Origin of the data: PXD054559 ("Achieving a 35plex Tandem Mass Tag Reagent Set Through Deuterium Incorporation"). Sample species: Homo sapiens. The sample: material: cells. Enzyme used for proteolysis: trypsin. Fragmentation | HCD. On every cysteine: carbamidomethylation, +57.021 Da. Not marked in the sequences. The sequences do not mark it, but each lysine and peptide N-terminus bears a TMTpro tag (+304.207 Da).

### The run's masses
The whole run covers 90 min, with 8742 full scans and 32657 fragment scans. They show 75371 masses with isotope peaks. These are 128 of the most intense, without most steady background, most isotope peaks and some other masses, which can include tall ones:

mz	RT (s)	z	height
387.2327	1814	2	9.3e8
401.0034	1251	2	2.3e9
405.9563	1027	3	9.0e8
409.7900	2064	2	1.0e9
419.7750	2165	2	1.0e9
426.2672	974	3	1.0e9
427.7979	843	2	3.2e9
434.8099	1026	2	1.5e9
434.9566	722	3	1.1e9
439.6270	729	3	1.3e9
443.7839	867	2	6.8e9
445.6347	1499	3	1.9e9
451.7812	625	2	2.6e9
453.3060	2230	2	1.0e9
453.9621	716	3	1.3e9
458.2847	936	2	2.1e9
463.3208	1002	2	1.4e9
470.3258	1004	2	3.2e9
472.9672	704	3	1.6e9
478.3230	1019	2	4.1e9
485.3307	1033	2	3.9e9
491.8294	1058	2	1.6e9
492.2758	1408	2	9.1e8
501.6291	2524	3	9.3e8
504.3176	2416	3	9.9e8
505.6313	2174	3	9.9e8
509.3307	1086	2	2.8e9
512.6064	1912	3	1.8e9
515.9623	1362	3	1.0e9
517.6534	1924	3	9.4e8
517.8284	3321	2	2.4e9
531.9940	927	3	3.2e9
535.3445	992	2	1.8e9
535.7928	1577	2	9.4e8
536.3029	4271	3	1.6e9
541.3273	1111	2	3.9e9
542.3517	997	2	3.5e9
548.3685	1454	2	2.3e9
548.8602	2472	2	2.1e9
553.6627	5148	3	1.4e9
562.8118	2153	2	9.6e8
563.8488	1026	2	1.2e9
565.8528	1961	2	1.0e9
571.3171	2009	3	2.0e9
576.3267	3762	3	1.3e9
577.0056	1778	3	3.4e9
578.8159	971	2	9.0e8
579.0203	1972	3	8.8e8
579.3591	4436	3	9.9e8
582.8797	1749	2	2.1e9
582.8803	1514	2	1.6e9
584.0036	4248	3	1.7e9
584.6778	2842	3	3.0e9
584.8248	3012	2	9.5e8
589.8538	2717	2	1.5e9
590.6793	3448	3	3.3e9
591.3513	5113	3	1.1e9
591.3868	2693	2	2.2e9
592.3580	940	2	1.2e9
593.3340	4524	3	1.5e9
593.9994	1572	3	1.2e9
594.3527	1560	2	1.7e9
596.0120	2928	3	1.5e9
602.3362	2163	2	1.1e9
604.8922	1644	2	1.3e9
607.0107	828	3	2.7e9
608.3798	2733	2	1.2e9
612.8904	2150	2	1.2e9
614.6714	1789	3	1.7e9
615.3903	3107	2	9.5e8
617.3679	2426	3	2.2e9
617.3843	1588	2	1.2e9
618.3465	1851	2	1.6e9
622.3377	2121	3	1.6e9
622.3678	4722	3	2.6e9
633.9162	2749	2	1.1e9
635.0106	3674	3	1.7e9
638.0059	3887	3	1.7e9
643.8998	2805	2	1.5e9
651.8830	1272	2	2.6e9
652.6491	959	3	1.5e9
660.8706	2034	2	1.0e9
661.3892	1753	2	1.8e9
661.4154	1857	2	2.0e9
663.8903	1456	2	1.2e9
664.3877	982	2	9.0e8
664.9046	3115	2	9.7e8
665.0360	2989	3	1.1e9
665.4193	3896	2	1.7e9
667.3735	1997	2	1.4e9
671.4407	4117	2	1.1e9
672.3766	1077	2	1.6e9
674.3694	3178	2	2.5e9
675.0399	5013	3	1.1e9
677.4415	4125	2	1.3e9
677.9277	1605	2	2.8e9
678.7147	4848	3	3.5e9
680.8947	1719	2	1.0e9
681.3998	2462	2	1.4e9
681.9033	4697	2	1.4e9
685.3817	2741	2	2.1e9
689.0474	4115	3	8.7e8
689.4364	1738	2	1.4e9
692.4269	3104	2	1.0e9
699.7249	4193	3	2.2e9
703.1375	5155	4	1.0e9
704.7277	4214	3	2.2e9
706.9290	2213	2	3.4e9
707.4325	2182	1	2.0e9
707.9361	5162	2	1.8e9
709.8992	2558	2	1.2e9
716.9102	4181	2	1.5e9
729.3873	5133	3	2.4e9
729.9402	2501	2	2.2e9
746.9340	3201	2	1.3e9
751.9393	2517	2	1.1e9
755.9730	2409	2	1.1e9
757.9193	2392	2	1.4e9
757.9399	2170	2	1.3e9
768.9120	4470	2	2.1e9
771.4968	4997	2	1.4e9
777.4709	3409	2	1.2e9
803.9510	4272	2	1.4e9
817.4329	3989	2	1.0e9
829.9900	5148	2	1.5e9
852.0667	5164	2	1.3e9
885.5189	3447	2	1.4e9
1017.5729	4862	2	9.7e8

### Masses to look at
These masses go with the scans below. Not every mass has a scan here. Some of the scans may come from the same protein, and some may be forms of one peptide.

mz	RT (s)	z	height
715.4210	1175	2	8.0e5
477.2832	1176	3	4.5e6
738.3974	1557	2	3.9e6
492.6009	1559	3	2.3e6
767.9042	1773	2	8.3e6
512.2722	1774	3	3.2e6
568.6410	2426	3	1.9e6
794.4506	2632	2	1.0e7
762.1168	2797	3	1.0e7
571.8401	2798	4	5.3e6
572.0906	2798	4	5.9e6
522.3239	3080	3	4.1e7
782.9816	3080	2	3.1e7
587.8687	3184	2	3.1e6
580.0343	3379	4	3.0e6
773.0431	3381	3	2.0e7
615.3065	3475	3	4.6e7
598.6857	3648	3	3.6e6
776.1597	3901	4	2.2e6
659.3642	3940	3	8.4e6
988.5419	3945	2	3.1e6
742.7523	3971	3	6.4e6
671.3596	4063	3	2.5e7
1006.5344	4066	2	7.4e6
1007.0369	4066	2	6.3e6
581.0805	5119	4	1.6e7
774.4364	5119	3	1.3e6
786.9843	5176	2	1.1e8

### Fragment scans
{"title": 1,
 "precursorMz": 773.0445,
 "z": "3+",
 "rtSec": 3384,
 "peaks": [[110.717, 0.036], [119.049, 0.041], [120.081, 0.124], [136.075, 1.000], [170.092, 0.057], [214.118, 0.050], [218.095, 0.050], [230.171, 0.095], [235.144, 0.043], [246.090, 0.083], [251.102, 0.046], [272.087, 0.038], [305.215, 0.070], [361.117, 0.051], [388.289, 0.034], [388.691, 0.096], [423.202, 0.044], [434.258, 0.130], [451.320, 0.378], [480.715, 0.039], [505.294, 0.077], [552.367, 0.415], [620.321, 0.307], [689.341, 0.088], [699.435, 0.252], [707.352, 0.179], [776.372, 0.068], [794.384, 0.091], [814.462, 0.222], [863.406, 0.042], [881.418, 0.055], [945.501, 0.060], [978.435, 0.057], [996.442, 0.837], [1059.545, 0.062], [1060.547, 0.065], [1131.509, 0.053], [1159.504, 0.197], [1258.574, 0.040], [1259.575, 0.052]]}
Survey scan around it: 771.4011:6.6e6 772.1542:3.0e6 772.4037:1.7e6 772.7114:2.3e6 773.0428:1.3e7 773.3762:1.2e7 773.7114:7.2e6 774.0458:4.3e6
Peak labels:
| m/z | ion |
|---|---|
| 451.320 | y1 +K |
| 552.367 | y2 +T |
| 699.435 | y3 +F |
| 814.462 | y4 +D |
| 945.501 | y5 +M |
| 1059.545 | y6 +N |
| 434.258 | b1 +E |
| 505.294 | b2 +A |
| 620.321 | b3 +D |
| 707.352 | b4 +S |
| 794.384 | b5 +S |
| 881.418 | b6 +S |
| 996.442 | b7 +D |
| 1159.504 | b8 +Y |
| 1258.574 | b9 +V |
| 689.341 | b4-H2O |
| 776.372 | b5-H2O |
| 863.406 | b6-H2O |
| 978.435 | b7-H2O |
| 1131.509 | a8 |
| 214.118 | int(VN) |
| 218.095 | int(NM-CO) |
| 246.090 | int(NM) |
| 361.117 | int(NMD) |
| 120.081 | Imm-F |
| 136.075 | Imm-Y |
| 305.215 | tag ion |
| 1060.547 | y6 iso1 |
| 1259.575 | b9 iso1 |
Proposed peptide: EADSSSDYVNMDFTK (prob. 99%)
Source protein: Insulin receptor substrate 4 (IRS4, O14654)

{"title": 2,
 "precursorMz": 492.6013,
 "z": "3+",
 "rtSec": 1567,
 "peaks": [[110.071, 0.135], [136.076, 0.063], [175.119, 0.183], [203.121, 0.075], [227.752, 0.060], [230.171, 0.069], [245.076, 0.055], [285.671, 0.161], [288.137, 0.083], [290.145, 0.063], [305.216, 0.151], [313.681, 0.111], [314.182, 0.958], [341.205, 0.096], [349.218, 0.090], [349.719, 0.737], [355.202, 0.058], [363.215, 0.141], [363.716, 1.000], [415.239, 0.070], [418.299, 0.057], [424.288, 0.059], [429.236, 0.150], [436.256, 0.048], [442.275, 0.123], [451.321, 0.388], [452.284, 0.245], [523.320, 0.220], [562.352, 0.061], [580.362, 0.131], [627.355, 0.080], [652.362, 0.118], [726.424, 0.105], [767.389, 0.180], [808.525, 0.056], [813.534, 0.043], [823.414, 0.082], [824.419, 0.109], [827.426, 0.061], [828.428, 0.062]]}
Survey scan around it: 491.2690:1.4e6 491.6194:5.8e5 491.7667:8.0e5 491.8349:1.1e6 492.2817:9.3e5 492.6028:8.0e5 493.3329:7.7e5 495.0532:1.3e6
Peak labels:
| m/z | ion |
|---|---|
| 451.321 | y1 +K |
| 580.362 | y2 +E |
| 355.202 | y3^2 +E |
| 452.284 | b1 +F |
| 523.320 | b2 +A |
| 652.362 | b3 +E |
| 767.389 | b4 +D |
| 562.352 | y2-H2O |
| 424.288 | a1 |
| 305.216 | tag ion |
Proposed peptide: FAEDEEK (prob. 99%)
Source protein: Nucleolar MIF4G domain-containing protein 1 (NOM1, Q5C9Z4)

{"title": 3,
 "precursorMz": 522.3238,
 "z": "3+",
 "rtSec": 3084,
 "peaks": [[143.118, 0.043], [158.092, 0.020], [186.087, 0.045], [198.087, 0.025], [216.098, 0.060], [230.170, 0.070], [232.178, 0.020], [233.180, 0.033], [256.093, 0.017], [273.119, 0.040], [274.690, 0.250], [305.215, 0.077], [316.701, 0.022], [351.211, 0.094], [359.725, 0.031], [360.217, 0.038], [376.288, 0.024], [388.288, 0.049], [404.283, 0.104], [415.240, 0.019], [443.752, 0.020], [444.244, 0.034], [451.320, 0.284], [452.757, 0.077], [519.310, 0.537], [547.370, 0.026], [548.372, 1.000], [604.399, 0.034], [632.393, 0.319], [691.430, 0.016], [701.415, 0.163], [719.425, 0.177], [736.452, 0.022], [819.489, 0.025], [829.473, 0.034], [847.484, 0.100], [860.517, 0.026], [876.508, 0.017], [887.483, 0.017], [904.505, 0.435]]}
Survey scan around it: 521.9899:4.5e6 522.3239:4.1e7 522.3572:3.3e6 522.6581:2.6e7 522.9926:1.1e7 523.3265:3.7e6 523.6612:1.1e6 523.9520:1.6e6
Peak labels:
| m/z | ion |
|---|---|
| 451.320 | y1 +K |
| 548.372 | y2 +P |
| 274.690 | y2^2 |
| 404.283 | b1 +V |
| 519.310 | b2 +D |
| 632.393 | b3 +I |
| 719.425 | b4 +S |
| 847.484 | b5 +Q |
| 904.505 | b6 +G |
| 701.415 | b4-H2O |
| 829.473 | b5-H2O |
| 887.483 | b6-NH3 |
| 376.288 | a1 |
| 604.399 | a3 |
| 691.430 | a4 |
| 819.489 | a5 |
| 876.508 | a6 |
| 158.092 | int(QG-CO) |
| 186.087 | int(QG) |
| 198.087 | int(SQ-H2O) |
| 216.098 | int(SQ) |
| 273.119 | int(SQG) |
| 305.215 | tag ion |
Proposed peptide: VDISQGIPK (prob. 99%)
Source protein: 60S ribosomal export protein NMD3 (NMD3, Q96D46)

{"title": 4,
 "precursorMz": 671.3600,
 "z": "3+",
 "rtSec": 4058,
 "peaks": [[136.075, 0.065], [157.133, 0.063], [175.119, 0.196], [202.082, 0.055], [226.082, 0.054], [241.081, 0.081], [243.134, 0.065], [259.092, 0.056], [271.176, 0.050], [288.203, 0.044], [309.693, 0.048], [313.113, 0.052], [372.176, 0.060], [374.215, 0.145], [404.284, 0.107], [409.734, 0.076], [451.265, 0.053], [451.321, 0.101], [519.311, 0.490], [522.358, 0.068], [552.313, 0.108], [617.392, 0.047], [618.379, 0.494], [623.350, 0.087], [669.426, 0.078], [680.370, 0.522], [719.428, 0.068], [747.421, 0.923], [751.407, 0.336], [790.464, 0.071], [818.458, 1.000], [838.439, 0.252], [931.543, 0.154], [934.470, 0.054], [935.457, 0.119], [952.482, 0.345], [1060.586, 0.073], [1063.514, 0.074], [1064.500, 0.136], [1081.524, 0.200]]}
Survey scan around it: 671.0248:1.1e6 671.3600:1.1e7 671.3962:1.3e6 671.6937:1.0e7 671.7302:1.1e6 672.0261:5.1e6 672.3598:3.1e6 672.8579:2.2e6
Peak labels:
| m/z | ion |
|---|---|
| 175.119 | y1 +R |
| 288.203 | y2 +I |
| 451.265 | y3 +Y |
| 552.313 | y4 +T |
| 623.350 | y5 +A |
| 680.370 | y6 +G |
| 751.407 | y7 +A |
| 838.439 | y8 +S |
| 952.482 | y9 +N |
| 1081.524 | y10 +E |
| 404.284 | b1 +V |
| 519.311 | b2 +D |
| 618.379 | b3 +V |
| 747.421 | b4 +E |
| 818.458 | b5 +A |
| 931.543 | b6 +L |
| 1060.586 | b7 +E |
| 271.176 | y2-NH3 |
| 934.470 | y9-H2O |
| 935.457 | y9-NH3 |
| 1063.514 | y10-H2O |
| 1064.500 | y10-NH3 |
| 719.428 | a4 |
| 790.464 | a5 |
| 202.082 | int(NS) |
| 243.134 | int(LE) |
| 136.075 | Imm-Y |
Proposed peptide: VDVEALENSAGATYIR (prob. 99%)
Source protein: Signal recognition particle subunit SRP72 (SRP72, O76094)

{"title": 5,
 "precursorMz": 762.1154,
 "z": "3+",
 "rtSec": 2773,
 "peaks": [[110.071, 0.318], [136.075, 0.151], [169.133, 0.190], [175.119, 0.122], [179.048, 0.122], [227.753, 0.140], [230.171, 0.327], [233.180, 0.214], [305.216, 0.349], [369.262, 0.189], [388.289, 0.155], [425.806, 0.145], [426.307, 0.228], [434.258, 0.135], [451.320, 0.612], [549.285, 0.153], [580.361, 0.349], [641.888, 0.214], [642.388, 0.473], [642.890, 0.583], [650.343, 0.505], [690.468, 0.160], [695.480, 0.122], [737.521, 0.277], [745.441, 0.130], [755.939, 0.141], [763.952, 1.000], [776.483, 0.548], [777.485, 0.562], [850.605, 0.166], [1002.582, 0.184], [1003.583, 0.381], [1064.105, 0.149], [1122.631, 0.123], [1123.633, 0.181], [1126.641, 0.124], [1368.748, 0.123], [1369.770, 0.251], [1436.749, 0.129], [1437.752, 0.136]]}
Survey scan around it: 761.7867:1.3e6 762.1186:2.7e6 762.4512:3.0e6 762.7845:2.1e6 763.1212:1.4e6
Peak labels:
| m/z | ion |
|---|---|
| 451.320 | y1 +K |
| 580.361 | y2 +E |
| 776.483 | y4 +PV |
| 1002.582 | y6 +PE |
| 737.521 | b1 +K |
| 369.262 | b1^2 |
| 850.605 | b2 +I |
| 425.806 | b2^2 |
| 641.888 | b6^2 |
| 136.075 | Imm-Y |
| 305.216 | tag ion |
Proposed peptide: KIPGYDPEPVEK (prob. 99%)
Source protein: Nucleolar MIF4G domain-containing protein 1 (NOM1, Q5C9Z4)

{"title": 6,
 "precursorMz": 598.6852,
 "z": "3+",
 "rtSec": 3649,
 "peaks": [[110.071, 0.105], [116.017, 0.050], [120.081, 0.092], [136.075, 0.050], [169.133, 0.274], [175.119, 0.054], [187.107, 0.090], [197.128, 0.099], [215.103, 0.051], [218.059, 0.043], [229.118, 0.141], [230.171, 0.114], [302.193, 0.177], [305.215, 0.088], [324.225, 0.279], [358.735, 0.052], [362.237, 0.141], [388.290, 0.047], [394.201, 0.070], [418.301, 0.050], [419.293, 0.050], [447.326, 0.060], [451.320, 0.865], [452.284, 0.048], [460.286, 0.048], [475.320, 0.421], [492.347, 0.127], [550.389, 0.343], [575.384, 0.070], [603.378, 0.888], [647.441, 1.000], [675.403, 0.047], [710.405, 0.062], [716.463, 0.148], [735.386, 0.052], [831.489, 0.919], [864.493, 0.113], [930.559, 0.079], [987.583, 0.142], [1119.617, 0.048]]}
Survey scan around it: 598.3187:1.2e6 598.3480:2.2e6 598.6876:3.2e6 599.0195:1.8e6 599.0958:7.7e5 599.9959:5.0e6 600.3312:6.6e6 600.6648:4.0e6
Peak labels:
| m/z | ion |
|---|---|
| 451.320 | y1 +K |
| 550.389 | y2 +V |
| 647.441 | y3 +P |
| 324.225 | y3^2 |
| 864.493 | y5 +GC |
| 362.237 | b1 +G |
| 475.320 | b2 +L |
| 603.378 | b3 +Q |
| 716.463 | b4 +I |
| 831.489 | b5 +D |
| 930.559 | b6 +V |
| 987.583 | b7 +G |
| 447.326 | a2 |
| 575.384 | a3 |
| 169.133 | int(PV-CO) |
| 187.107 | int(DV-CO) |
| 197.128 | int(PV) |
| 215.103 | int(DV) |
| 218.059 | int(GC) |
| 229.118 | int(ID) |
| 305.215 | tag ion |
Proposed peptide: GLQIDVGCPVK (prob. 99%)
Source protein: Ubiquitin carboxyl-terminal hydrolase CYLD (CYLD, Q9NQC7)

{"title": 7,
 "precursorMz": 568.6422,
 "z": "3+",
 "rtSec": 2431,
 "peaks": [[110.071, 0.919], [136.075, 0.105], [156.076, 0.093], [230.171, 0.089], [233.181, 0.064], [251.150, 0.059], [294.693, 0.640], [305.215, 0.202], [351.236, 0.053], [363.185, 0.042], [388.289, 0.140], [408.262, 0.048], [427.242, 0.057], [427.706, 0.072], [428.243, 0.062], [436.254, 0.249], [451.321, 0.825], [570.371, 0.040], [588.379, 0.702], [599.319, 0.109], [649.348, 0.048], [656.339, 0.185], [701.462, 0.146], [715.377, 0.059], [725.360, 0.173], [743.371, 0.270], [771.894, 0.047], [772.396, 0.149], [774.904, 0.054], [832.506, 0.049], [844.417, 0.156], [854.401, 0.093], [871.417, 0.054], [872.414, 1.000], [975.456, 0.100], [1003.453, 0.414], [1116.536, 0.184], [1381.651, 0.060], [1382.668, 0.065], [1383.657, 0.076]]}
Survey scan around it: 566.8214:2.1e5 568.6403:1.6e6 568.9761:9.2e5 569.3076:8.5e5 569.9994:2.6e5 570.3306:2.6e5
Peak labels:
| m/z | ion |
|---|---|
| 451.321 | y1 +K |
| 588.379 | y2 +H |
| 294.693 | y2^2 |
| 701.462 | y3 +L |
| 351.236 | y3^2 |
| 832.506 | y4 +M |
| 436.254 | b1 +M |
| 599.319 | b2 +Y |
| 656.339 | b3 +G |
| 743.371 | b4 +S |
| 872.414 | b5 +E |
| 1003.453 | b6 +M |
| 1116.536 | b7 +L |
| 570.371 | y2-H2O |
| 725.360 | b4-H2O |
| 854.401 | b5-H2O |
| 408.262 | a1 |
| 715.377 | a4 |
| 844.417 | a5 |
| 975.456 | a6 |
| 251.150 | int(LH) |
| 110.071 | Imm-H |
| 136.075 | Imm-Y |
| 305.215 | tag ion |
Proposed peptide: MYGSEMLHK (prob. 99%)
Source protein: Sodium/bile acid cotransporter 4 (SLC10A4, Q96EP9)

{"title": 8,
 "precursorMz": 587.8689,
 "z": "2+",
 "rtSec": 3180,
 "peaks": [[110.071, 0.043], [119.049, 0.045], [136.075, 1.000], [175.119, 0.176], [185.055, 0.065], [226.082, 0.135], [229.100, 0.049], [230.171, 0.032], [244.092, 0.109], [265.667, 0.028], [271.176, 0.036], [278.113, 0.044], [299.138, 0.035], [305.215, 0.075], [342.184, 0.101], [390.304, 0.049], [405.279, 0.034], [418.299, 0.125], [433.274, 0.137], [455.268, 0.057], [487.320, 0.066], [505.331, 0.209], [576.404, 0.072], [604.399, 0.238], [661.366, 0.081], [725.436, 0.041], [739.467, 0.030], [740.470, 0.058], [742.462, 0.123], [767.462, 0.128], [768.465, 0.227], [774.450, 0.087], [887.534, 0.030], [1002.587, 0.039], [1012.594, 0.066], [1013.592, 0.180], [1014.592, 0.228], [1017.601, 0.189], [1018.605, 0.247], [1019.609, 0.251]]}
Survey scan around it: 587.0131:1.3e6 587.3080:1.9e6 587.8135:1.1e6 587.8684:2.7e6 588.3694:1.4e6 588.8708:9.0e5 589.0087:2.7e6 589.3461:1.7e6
Peak labels:
| m/z | ion |
|---|---|
| 175.119 | y1 +R |
| 742.462 | y6 |
| 433.274 | b1 +Q |
| 661.366 | b3 +PM |
| 774.450 | b4 +L |
| 887.534 | b5 +I |
| 271.176 | y2-NH3 |
| 725.436 | y6-NH3 |
| 405.279 | a1 |
| 305.215 | tag ion |
Proposed peptide: QPMLILR (prob. 75%)
Source protein: DEP domain-containing protein 1A (DEPDC1, Q5TB30), if the peptide is right

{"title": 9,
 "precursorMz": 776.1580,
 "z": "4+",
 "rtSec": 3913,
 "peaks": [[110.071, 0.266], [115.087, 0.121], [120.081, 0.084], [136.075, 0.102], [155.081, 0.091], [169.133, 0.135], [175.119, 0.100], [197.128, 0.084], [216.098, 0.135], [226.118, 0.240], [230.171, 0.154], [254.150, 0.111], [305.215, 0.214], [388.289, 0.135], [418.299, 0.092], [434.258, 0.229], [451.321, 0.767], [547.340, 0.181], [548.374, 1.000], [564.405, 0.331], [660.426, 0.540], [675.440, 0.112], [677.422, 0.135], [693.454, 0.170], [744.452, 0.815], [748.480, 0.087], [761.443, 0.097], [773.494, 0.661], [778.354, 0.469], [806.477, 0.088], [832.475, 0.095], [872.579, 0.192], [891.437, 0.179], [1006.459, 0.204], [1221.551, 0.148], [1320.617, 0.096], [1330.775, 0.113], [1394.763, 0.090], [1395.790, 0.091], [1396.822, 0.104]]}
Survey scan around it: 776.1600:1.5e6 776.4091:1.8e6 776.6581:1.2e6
Peak labels:
| m/z | ion |
|---|---|
| 451.321 | y1 +K |
| 548.374 | y2 +P |
| 773.494 | y4 +PQ |
| 434.258 | b1 +E |
| 778.354 | b4 +DND |
| 891.437 | b5 +L |
| 1006.459 | b6 +D |
| 1221.551 | b8 +SQ |
| 1320.617 | b9 +V |
| 155.081 | int(GP) |
| 169.133 | int(PV-CO) |
| 197.128 | int(PV) |
| 216.098 | int(SQ) |
| 226.118 | int(QP) |
| 254.150 | int(GPV) |
| 305.215 | tag ion |
Proposed peptide: EDNDLDSQVSQEGLGPVLQPQPK (prob. 90%)
Source protein: HCLS1-associated protein X-1 (HAX1, O00165)

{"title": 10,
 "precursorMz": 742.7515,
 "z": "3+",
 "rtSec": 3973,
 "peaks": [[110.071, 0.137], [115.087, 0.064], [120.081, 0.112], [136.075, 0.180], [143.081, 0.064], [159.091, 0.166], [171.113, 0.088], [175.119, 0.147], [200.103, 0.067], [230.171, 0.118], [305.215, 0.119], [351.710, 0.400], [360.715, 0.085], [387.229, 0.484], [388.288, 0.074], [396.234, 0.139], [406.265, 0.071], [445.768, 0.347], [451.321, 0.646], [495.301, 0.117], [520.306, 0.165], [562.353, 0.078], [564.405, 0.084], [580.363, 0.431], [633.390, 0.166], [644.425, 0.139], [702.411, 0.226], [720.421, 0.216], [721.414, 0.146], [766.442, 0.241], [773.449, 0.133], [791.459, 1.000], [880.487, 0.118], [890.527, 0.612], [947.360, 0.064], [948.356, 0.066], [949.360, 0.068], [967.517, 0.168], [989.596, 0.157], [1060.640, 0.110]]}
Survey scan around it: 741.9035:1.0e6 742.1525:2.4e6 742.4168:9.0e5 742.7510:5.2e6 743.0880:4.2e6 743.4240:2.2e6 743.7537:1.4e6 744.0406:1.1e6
Peak labels:
| m/z | ion |
|---|---|
| 451.321 | y1 +K |
| 580.363 | y2 +E |
| 766.442 | y3 +W |
| 880.487 | y4 +N |
| 967.517 | y5 +S |
| 406.265 | b1 +T |
| 520.306 | b2 +N |
| 633.390 | b3 +L |
| 720.421 | b4 +S |
| 791.459 | b5 +A |
| 890.527 | b6 +V |
| 989.596 | b7 +V |
| 1060.640 | b8 +A |
| 562.353 | y2-H2O |
| 702.411 | b4-H2O |
| 773.449 | b5-H2O |
| 115.087 | int(AA-CO) |
| 143.081 | int(AA) |
| 171.113 | int(AV) |
| 200.103 | int(AQ) |
| 159.091 | Imm-W |
| 305.215 | tag ion |
Proposed peptide: TNLSAVVAAQSNWEK (prob. 99%)
Source protein: Signal recognition particle subunit SRP72 (SRP72, O76094)

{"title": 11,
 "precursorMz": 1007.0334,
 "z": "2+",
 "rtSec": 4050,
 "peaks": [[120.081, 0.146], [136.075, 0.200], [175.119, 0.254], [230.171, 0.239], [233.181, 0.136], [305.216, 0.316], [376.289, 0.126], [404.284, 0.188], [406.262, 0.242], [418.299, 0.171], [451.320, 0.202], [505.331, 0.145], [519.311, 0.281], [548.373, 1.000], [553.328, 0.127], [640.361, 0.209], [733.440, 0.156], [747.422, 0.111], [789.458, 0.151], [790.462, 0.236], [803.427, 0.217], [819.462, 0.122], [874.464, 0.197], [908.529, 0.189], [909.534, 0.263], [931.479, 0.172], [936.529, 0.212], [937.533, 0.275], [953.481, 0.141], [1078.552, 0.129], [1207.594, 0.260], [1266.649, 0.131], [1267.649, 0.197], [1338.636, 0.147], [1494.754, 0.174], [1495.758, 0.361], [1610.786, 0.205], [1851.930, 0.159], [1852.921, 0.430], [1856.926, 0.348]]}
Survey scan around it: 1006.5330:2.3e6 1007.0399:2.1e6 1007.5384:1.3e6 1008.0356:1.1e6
Peak labels:
| m/z | ion |
|---|---|
| 175.119 | y1 +R |
| 953.481 | y9 |
| 1266.649 | y12 +ALE |
| 1494.754 | y14 +VE |
| 404.284 | b1 +V |
| 519.311 | b2 +D |
| 747.422 | b4 +VE |
| 376.289 | a1 |
| 136.075 | Imm-Y |
| 305.216 | tag ion |
| 1267.649 | y12 iso1 |
Proposed peptide: VDVEALEN[Deamidated]SAGATYIR (prob. 35%)
Source protein: Signal recognition particle subunit SRP72 (SRP72, O76094), if the peptide is right

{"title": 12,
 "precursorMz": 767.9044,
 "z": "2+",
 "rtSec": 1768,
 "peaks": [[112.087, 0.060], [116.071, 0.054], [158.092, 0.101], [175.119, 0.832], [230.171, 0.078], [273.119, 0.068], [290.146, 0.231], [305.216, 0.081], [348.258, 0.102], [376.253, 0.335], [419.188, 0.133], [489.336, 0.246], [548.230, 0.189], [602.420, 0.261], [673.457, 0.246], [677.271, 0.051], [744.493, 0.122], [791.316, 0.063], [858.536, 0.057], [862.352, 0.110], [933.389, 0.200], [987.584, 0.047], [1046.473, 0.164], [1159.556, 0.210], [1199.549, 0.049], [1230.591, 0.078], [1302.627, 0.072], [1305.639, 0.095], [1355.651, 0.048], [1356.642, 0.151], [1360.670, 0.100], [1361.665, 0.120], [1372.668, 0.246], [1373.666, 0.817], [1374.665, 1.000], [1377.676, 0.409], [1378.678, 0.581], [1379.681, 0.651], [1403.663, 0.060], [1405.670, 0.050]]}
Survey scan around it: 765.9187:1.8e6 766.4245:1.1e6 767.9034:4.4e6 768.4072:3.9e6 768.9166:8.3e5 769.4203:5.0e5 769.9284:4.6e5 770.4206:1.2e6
Peak labels:
| m/z | ion |
|---|---|
| 175.119 | y1 +R |
| 290.146 | y2 +D |
| 419.188 | y3 +E |
| 548.230 | y4 +E |
| 677.271 | y5 +E |
| 791.316 | y6 +N |
| 862.352 | y7 +A |
| 933.389 | y8 +A |
| 1046.473 | y9 +L |
| 1159.556 | y10 +L |
| 376.253 | b1 +A |
| 489.336 | b2 +L |
| 602.420 | b3 +L |
| 673.457 | b4 +A |
| 744.493 | b5 +A |
| 858.536 | b6 +N |
| 987.584 | b7 +E |
| 158.092 | y1-NH3 |
| 273.119 | y2-NH3 |
| 348.258 | a1 |
| 112.087 | Imm-R-NH3 |
| 305.216 | tag ion |
Proposed peptide: ALLAANEEEDR (prob. 99%)
Source protein: Nucleolar MIF4G domain-containing protein 1 (NOM1, Q5C9Z4)

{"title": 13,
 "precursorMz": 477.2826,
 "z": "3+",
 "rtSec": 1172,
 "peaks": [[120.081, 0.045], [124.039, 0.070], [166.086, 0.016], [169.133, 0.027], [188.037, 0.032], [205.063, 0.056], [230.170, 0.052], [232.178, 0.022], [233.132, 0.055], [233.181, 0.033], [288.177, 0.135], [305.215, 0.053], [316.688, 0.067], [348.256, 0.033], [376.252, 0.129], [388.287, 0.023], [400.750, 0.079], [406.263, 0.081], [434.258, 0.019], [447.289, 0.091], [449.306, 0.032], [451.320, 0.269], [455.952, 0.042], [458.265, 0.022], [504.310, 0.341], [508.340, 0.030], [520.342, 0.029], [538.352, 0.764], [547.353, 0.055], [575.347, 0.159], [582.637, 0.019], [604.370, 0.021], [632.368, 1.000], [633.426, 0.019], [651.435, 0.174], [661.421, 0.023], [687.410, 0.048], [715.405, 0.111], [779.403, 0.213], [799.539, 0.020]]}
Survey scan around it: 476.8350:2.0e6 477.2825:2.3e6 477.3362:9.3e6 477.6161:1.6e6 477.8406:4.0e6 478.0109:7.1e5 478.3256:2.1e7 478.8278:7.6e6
Peak labels:
| m/z | ion |
|---|---|
| 451.320 | y1 +K |
| 538.352 | y2 +S |
| 651.435 | y3 +I |
| 376.252 | b1 +A |
| 447.289 | b2 +A |
| 504.310 | b3 +G |
| 575.347 | b4 +A |
| 632.368 | b5 +G |
| 779.403 | b6 +M[Oxidation] |
| 520.342 | y2-H2O |
| 633.426 | y3-H2O |
| 715.405 | b6-CH4SO |
| 348.256 | a1 |
| 547.353 | a4 |
| 604.370 | a5 |
| 455.952 | precursor-CH4SO^3 |
| 205.063 | int(GM[Oxidation]) |
| 305.215 | tag ion |
Proposed peptide: AAGAGM[Oxidation]ISK (prob. 99%)
Source protein: 60S ribosomal export protein NMD3 (NMD3, Q96D46)

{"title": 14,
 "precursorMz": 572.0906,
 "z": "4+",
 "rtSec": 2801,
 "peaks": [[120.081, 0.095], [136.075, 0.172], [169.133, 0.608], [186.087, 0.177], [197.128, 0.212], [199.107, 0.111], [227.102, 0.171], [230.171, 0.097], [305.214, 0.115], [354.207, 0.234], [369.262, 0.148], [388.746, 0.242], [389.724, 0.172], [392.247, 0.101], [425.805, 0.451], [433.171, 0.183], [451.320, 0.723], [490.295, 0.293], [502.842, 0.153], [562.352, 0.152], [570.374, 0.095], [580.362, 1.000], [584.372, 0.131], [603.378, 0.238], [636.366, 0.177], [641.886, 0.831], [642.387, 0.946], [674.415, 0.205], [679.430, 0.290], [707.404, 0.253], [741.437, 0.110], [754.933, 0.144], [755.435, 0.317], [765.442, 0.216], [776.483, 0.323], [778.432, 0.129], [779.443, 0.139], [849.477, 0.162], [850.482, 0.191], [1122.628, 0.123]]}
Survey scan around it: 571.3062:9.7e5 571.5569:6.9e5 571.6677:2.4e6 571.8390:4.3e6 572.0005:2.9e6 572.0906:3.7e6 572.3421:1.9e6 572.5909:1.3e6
Peak labels:
| m/z | ion |
|---|---|
| 451.320 | y1 +K |
| 580.362 | y2 +E |
| 679.430 | y3 +V |
| 776.483 | y4 +P |
| 388.746 | y4^2 |
| 369.262 | b1^2 +K |
| 425.805 | b2^2 +I |
| 502.842 | b4^2 +PG |
| 584.372 | b5^2 +Y |
| 641.886 | b6^2 +D |
| 754.933 | b8^2 +PE |
| 562.352 | y2-H2O |
| 169.133 | int(PV-CO) |
| 197.128 | int(PV) |
| 199.107 | int(PE-CO) |
| 227.102 | int(PE) |
| 433.171 | int(PGYD) |
| 136.075 | Imm-Y |
| 305.214 | tag ion |
| 642.387 | b6^2 iso1 |
| 755.435 | b8^2 iso1 |
Proposed peptide: KIPGYDPEPVEK isolated at M+1 (prob. 99%)
Source protein: Nucleolar MIF4G domain-containing protein 1 (NOM1, Q5C9Z4)

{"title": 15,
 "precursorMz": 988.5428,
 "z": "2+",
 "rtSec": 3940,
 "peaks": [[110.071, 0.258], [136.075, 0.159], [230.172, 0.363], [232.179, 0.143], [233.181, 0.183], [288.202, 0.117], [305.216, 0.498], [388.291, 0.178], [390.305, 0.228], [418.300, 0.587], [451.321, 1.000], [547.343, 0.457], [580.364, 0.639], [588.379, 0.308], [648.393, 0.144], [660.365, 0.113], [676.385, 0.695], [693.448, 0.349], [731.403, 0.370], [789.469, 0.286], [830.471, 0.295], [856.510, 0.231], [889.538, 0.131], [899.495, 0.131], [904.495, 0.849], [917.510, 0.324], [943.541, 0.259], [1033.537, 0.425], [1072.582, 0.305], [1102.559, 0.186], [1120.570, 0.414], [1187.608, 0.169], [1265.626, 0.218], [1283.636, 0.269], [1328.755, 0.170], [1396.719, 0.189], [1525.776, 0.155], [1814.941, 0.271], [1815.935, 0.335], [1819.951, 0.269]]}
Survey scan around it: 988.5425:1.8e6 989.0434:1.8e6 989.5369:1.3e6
Peak labels:
| m/z | ion |
|---|---|
| 451.321 | y1 +K |
| 580.364 | y2 +E |
| 693.448 | y3 +I |
| 856.510 | y4 +Y |
| 943.541 | y5 +S |
| 1072.582 | y6 +E |
| 1187.608 | y7 +D |
| 418.300 | b1 +L |
| 547.343 | b2 +E |
| 676.385 | b3 +E |
| 789.469 | b4 +L |
| 904.495 | b5 +D |
| 1033.537 | b6 +E |
| 1120.570 | b7 +S |
| 1283.636 | b8 +Y |
| 1396.719 | b9 +I |
| 1525.776 | b10 +E |
| 1102.559 | b7-H2O |
| 1265.626 | b8-H2O |
| 390.305 | a1 |
| 648.393 | a3 |
| 136.075 | Imm-Y |
| 305.216 | tag ion |
Proposed peptide: LEELDESYIEK (prob. 99%)
Source protein: Exportin-6 (XPO6, Q96QU8)

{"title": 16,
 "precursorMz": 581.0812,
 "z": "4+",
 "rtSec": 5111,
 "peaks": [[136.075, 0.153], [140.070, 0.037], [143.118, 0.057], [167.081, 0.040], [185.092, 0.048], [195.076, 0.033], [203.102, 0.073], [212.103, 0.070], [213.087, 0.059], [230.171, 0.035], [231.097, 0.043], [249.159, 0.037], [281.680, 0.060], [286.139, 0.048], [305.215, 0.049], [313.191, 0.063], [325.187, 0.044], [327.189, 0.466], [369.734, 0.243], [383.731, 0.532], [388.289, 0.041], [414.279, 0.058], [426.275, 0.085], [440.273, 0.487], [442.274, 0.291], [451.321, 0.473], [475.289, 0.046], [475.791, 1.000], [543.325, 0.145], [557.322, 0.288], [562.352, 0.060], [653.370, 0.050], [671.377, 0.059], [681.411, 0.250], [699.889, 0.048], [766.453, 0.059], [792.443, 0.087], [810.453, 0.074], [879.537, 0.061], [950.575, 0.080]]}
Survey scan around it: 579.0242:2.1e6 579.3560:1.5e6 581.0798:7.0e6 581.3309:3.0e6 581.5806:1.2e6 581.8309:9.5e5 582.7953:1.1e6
Peak labels:
| m/z | ion |
|---|---|
| 451.321 | y1 +K |
| 681.411 | y3 +TE |
| 810.453 | y4 +E |
| 442.274 | b1 +H |
| 653.370 | b3 +PN |
| 327.189 | b3^2 |
| 766.453 | b4 +I |
| 383.731 | b4^2 |
| 879.537 | b5 +L |
| 440.273 | b5^2 |
| 950.575 | b6 +A |
| 475.791 | b6^2 |
| 557.322 | b7^2 +Y |
| 671.377 | b9^2 +ID |
| 699.889 | b10^2 +G |
| 562.352 | y2-H2O |
| 281.680 | y2-H2O^2 |
| 792.443 | y4-H2O |
| 414.279 | a1 |
| 203.102 | int(ET-CO) |
| 212.103 | int(PN) |
| 213.087 | int(ET-H2O) |
| 231.097 | int(ET) |
| 286.139 | int(IDG) |
| 325.187 | int(PNI) |
| 136.075 | Imm-Y |
| 305.215 | tag ion |
Proposed peptide: HPNILAYIDGLETEK (prob. 99%)
Source protein: N-terminal kinase-like protein (SCYL1, Q96KG9)

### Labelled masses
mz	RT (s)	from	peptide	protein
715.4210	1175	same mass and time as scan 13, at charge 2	AAGAGM[Oxidation]ISK	NMD3
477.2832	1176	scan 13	AAGAGM[Oxidation]ISK	NMD3
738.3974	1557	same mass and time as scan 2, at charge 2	FAEDEEK	NOM1
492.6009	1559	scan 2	FAEDEEK	NOM1
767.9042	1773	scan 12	ALLAANEEEDR	NOM1
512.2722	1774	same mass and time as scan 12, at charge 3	ALLAANEEEDR	NOM1
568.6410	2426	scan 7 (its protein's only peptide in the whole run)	MYGSEMLHK	SLC10A4 (rests on one peptide)
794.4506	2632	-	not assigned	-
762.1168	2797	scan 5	KIPGYDPEPVEK	NOM1
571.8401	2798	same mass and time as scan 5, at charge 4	KIPGYDPEPVEK	NOM1
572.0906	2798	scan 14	KIPGYDPEPVEK isolated at M+1	NOM1
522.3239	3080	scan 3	VDISQGIPK	NMD3
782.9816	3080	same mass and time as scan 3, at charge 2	VDISQGIPK	NMD3
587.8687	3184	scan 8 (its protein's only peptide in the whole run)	QPMLILR (uncertain)	DEPDC1, if the peptide is right (rests on one peptide)
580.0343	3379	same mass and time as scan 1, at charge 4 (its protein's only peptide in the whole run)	EADSSSDYVNMDFTK	IRS4 (rests on one peptide)
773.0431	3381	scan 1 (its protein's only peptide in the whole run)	EADSSSDYVNMDFTK	IRS4 (rests on one peptide)
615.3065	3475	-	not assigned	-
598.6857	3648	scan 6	GLQIDVGCPVK	CYLD
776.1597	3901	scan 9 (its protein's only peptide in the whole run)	EDNDLDSQVSQEGLGPVLQPQPK	HAX1 (rests on one peptide)
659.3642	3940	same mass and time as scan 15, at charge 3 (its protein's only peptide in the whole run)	LEELDESYIEK	XPO6 (rests on one peptide)
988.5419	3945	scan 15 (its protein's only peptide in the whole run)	LEELDESYIEK	XPO6 (rests on one peptide)
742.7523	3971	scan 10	TNLSAVVAAQSNWEK	SRP72
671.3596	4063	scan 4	VDVEALENSAGATYIR	SRP72
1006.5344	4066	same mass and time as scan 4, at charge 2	VDVEALENSAGATYIR	SRP72
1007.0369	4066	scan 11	VDVEALEN[Deamidated]SAGATYIR (only a guess)	SRP72, if the peptide is right
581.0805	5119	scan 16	HPNILAYIDGLETEK	SCYL1
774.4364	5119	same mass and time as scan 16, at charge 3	HPNILAYIDGLETEK	SCYL1
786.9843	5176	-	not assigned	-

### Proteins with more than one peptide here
- Scans 2, 5, 12 and 14: 3 peptides of Nucleolar MIF4G domain-containing protein 1 (NOM1, Q5C9Z4). These scans cover residues 174-184, 310-316 and 562-573 of its 860 residues.
- Scans 3 and 13: 2 peptides of 60S ribosomal export protein NMD3 (NMD3, Q96D46). These scans cover residues 40-48 and 330-338 of its 503 residues.
- Scans 4 and 10: 2 peptides of Signal recognition particle subunit SRP72 (SRP72, O76094). These scans cover residues 149-163 and 516-531 of its 671 residues. Scan 11 may belong here too.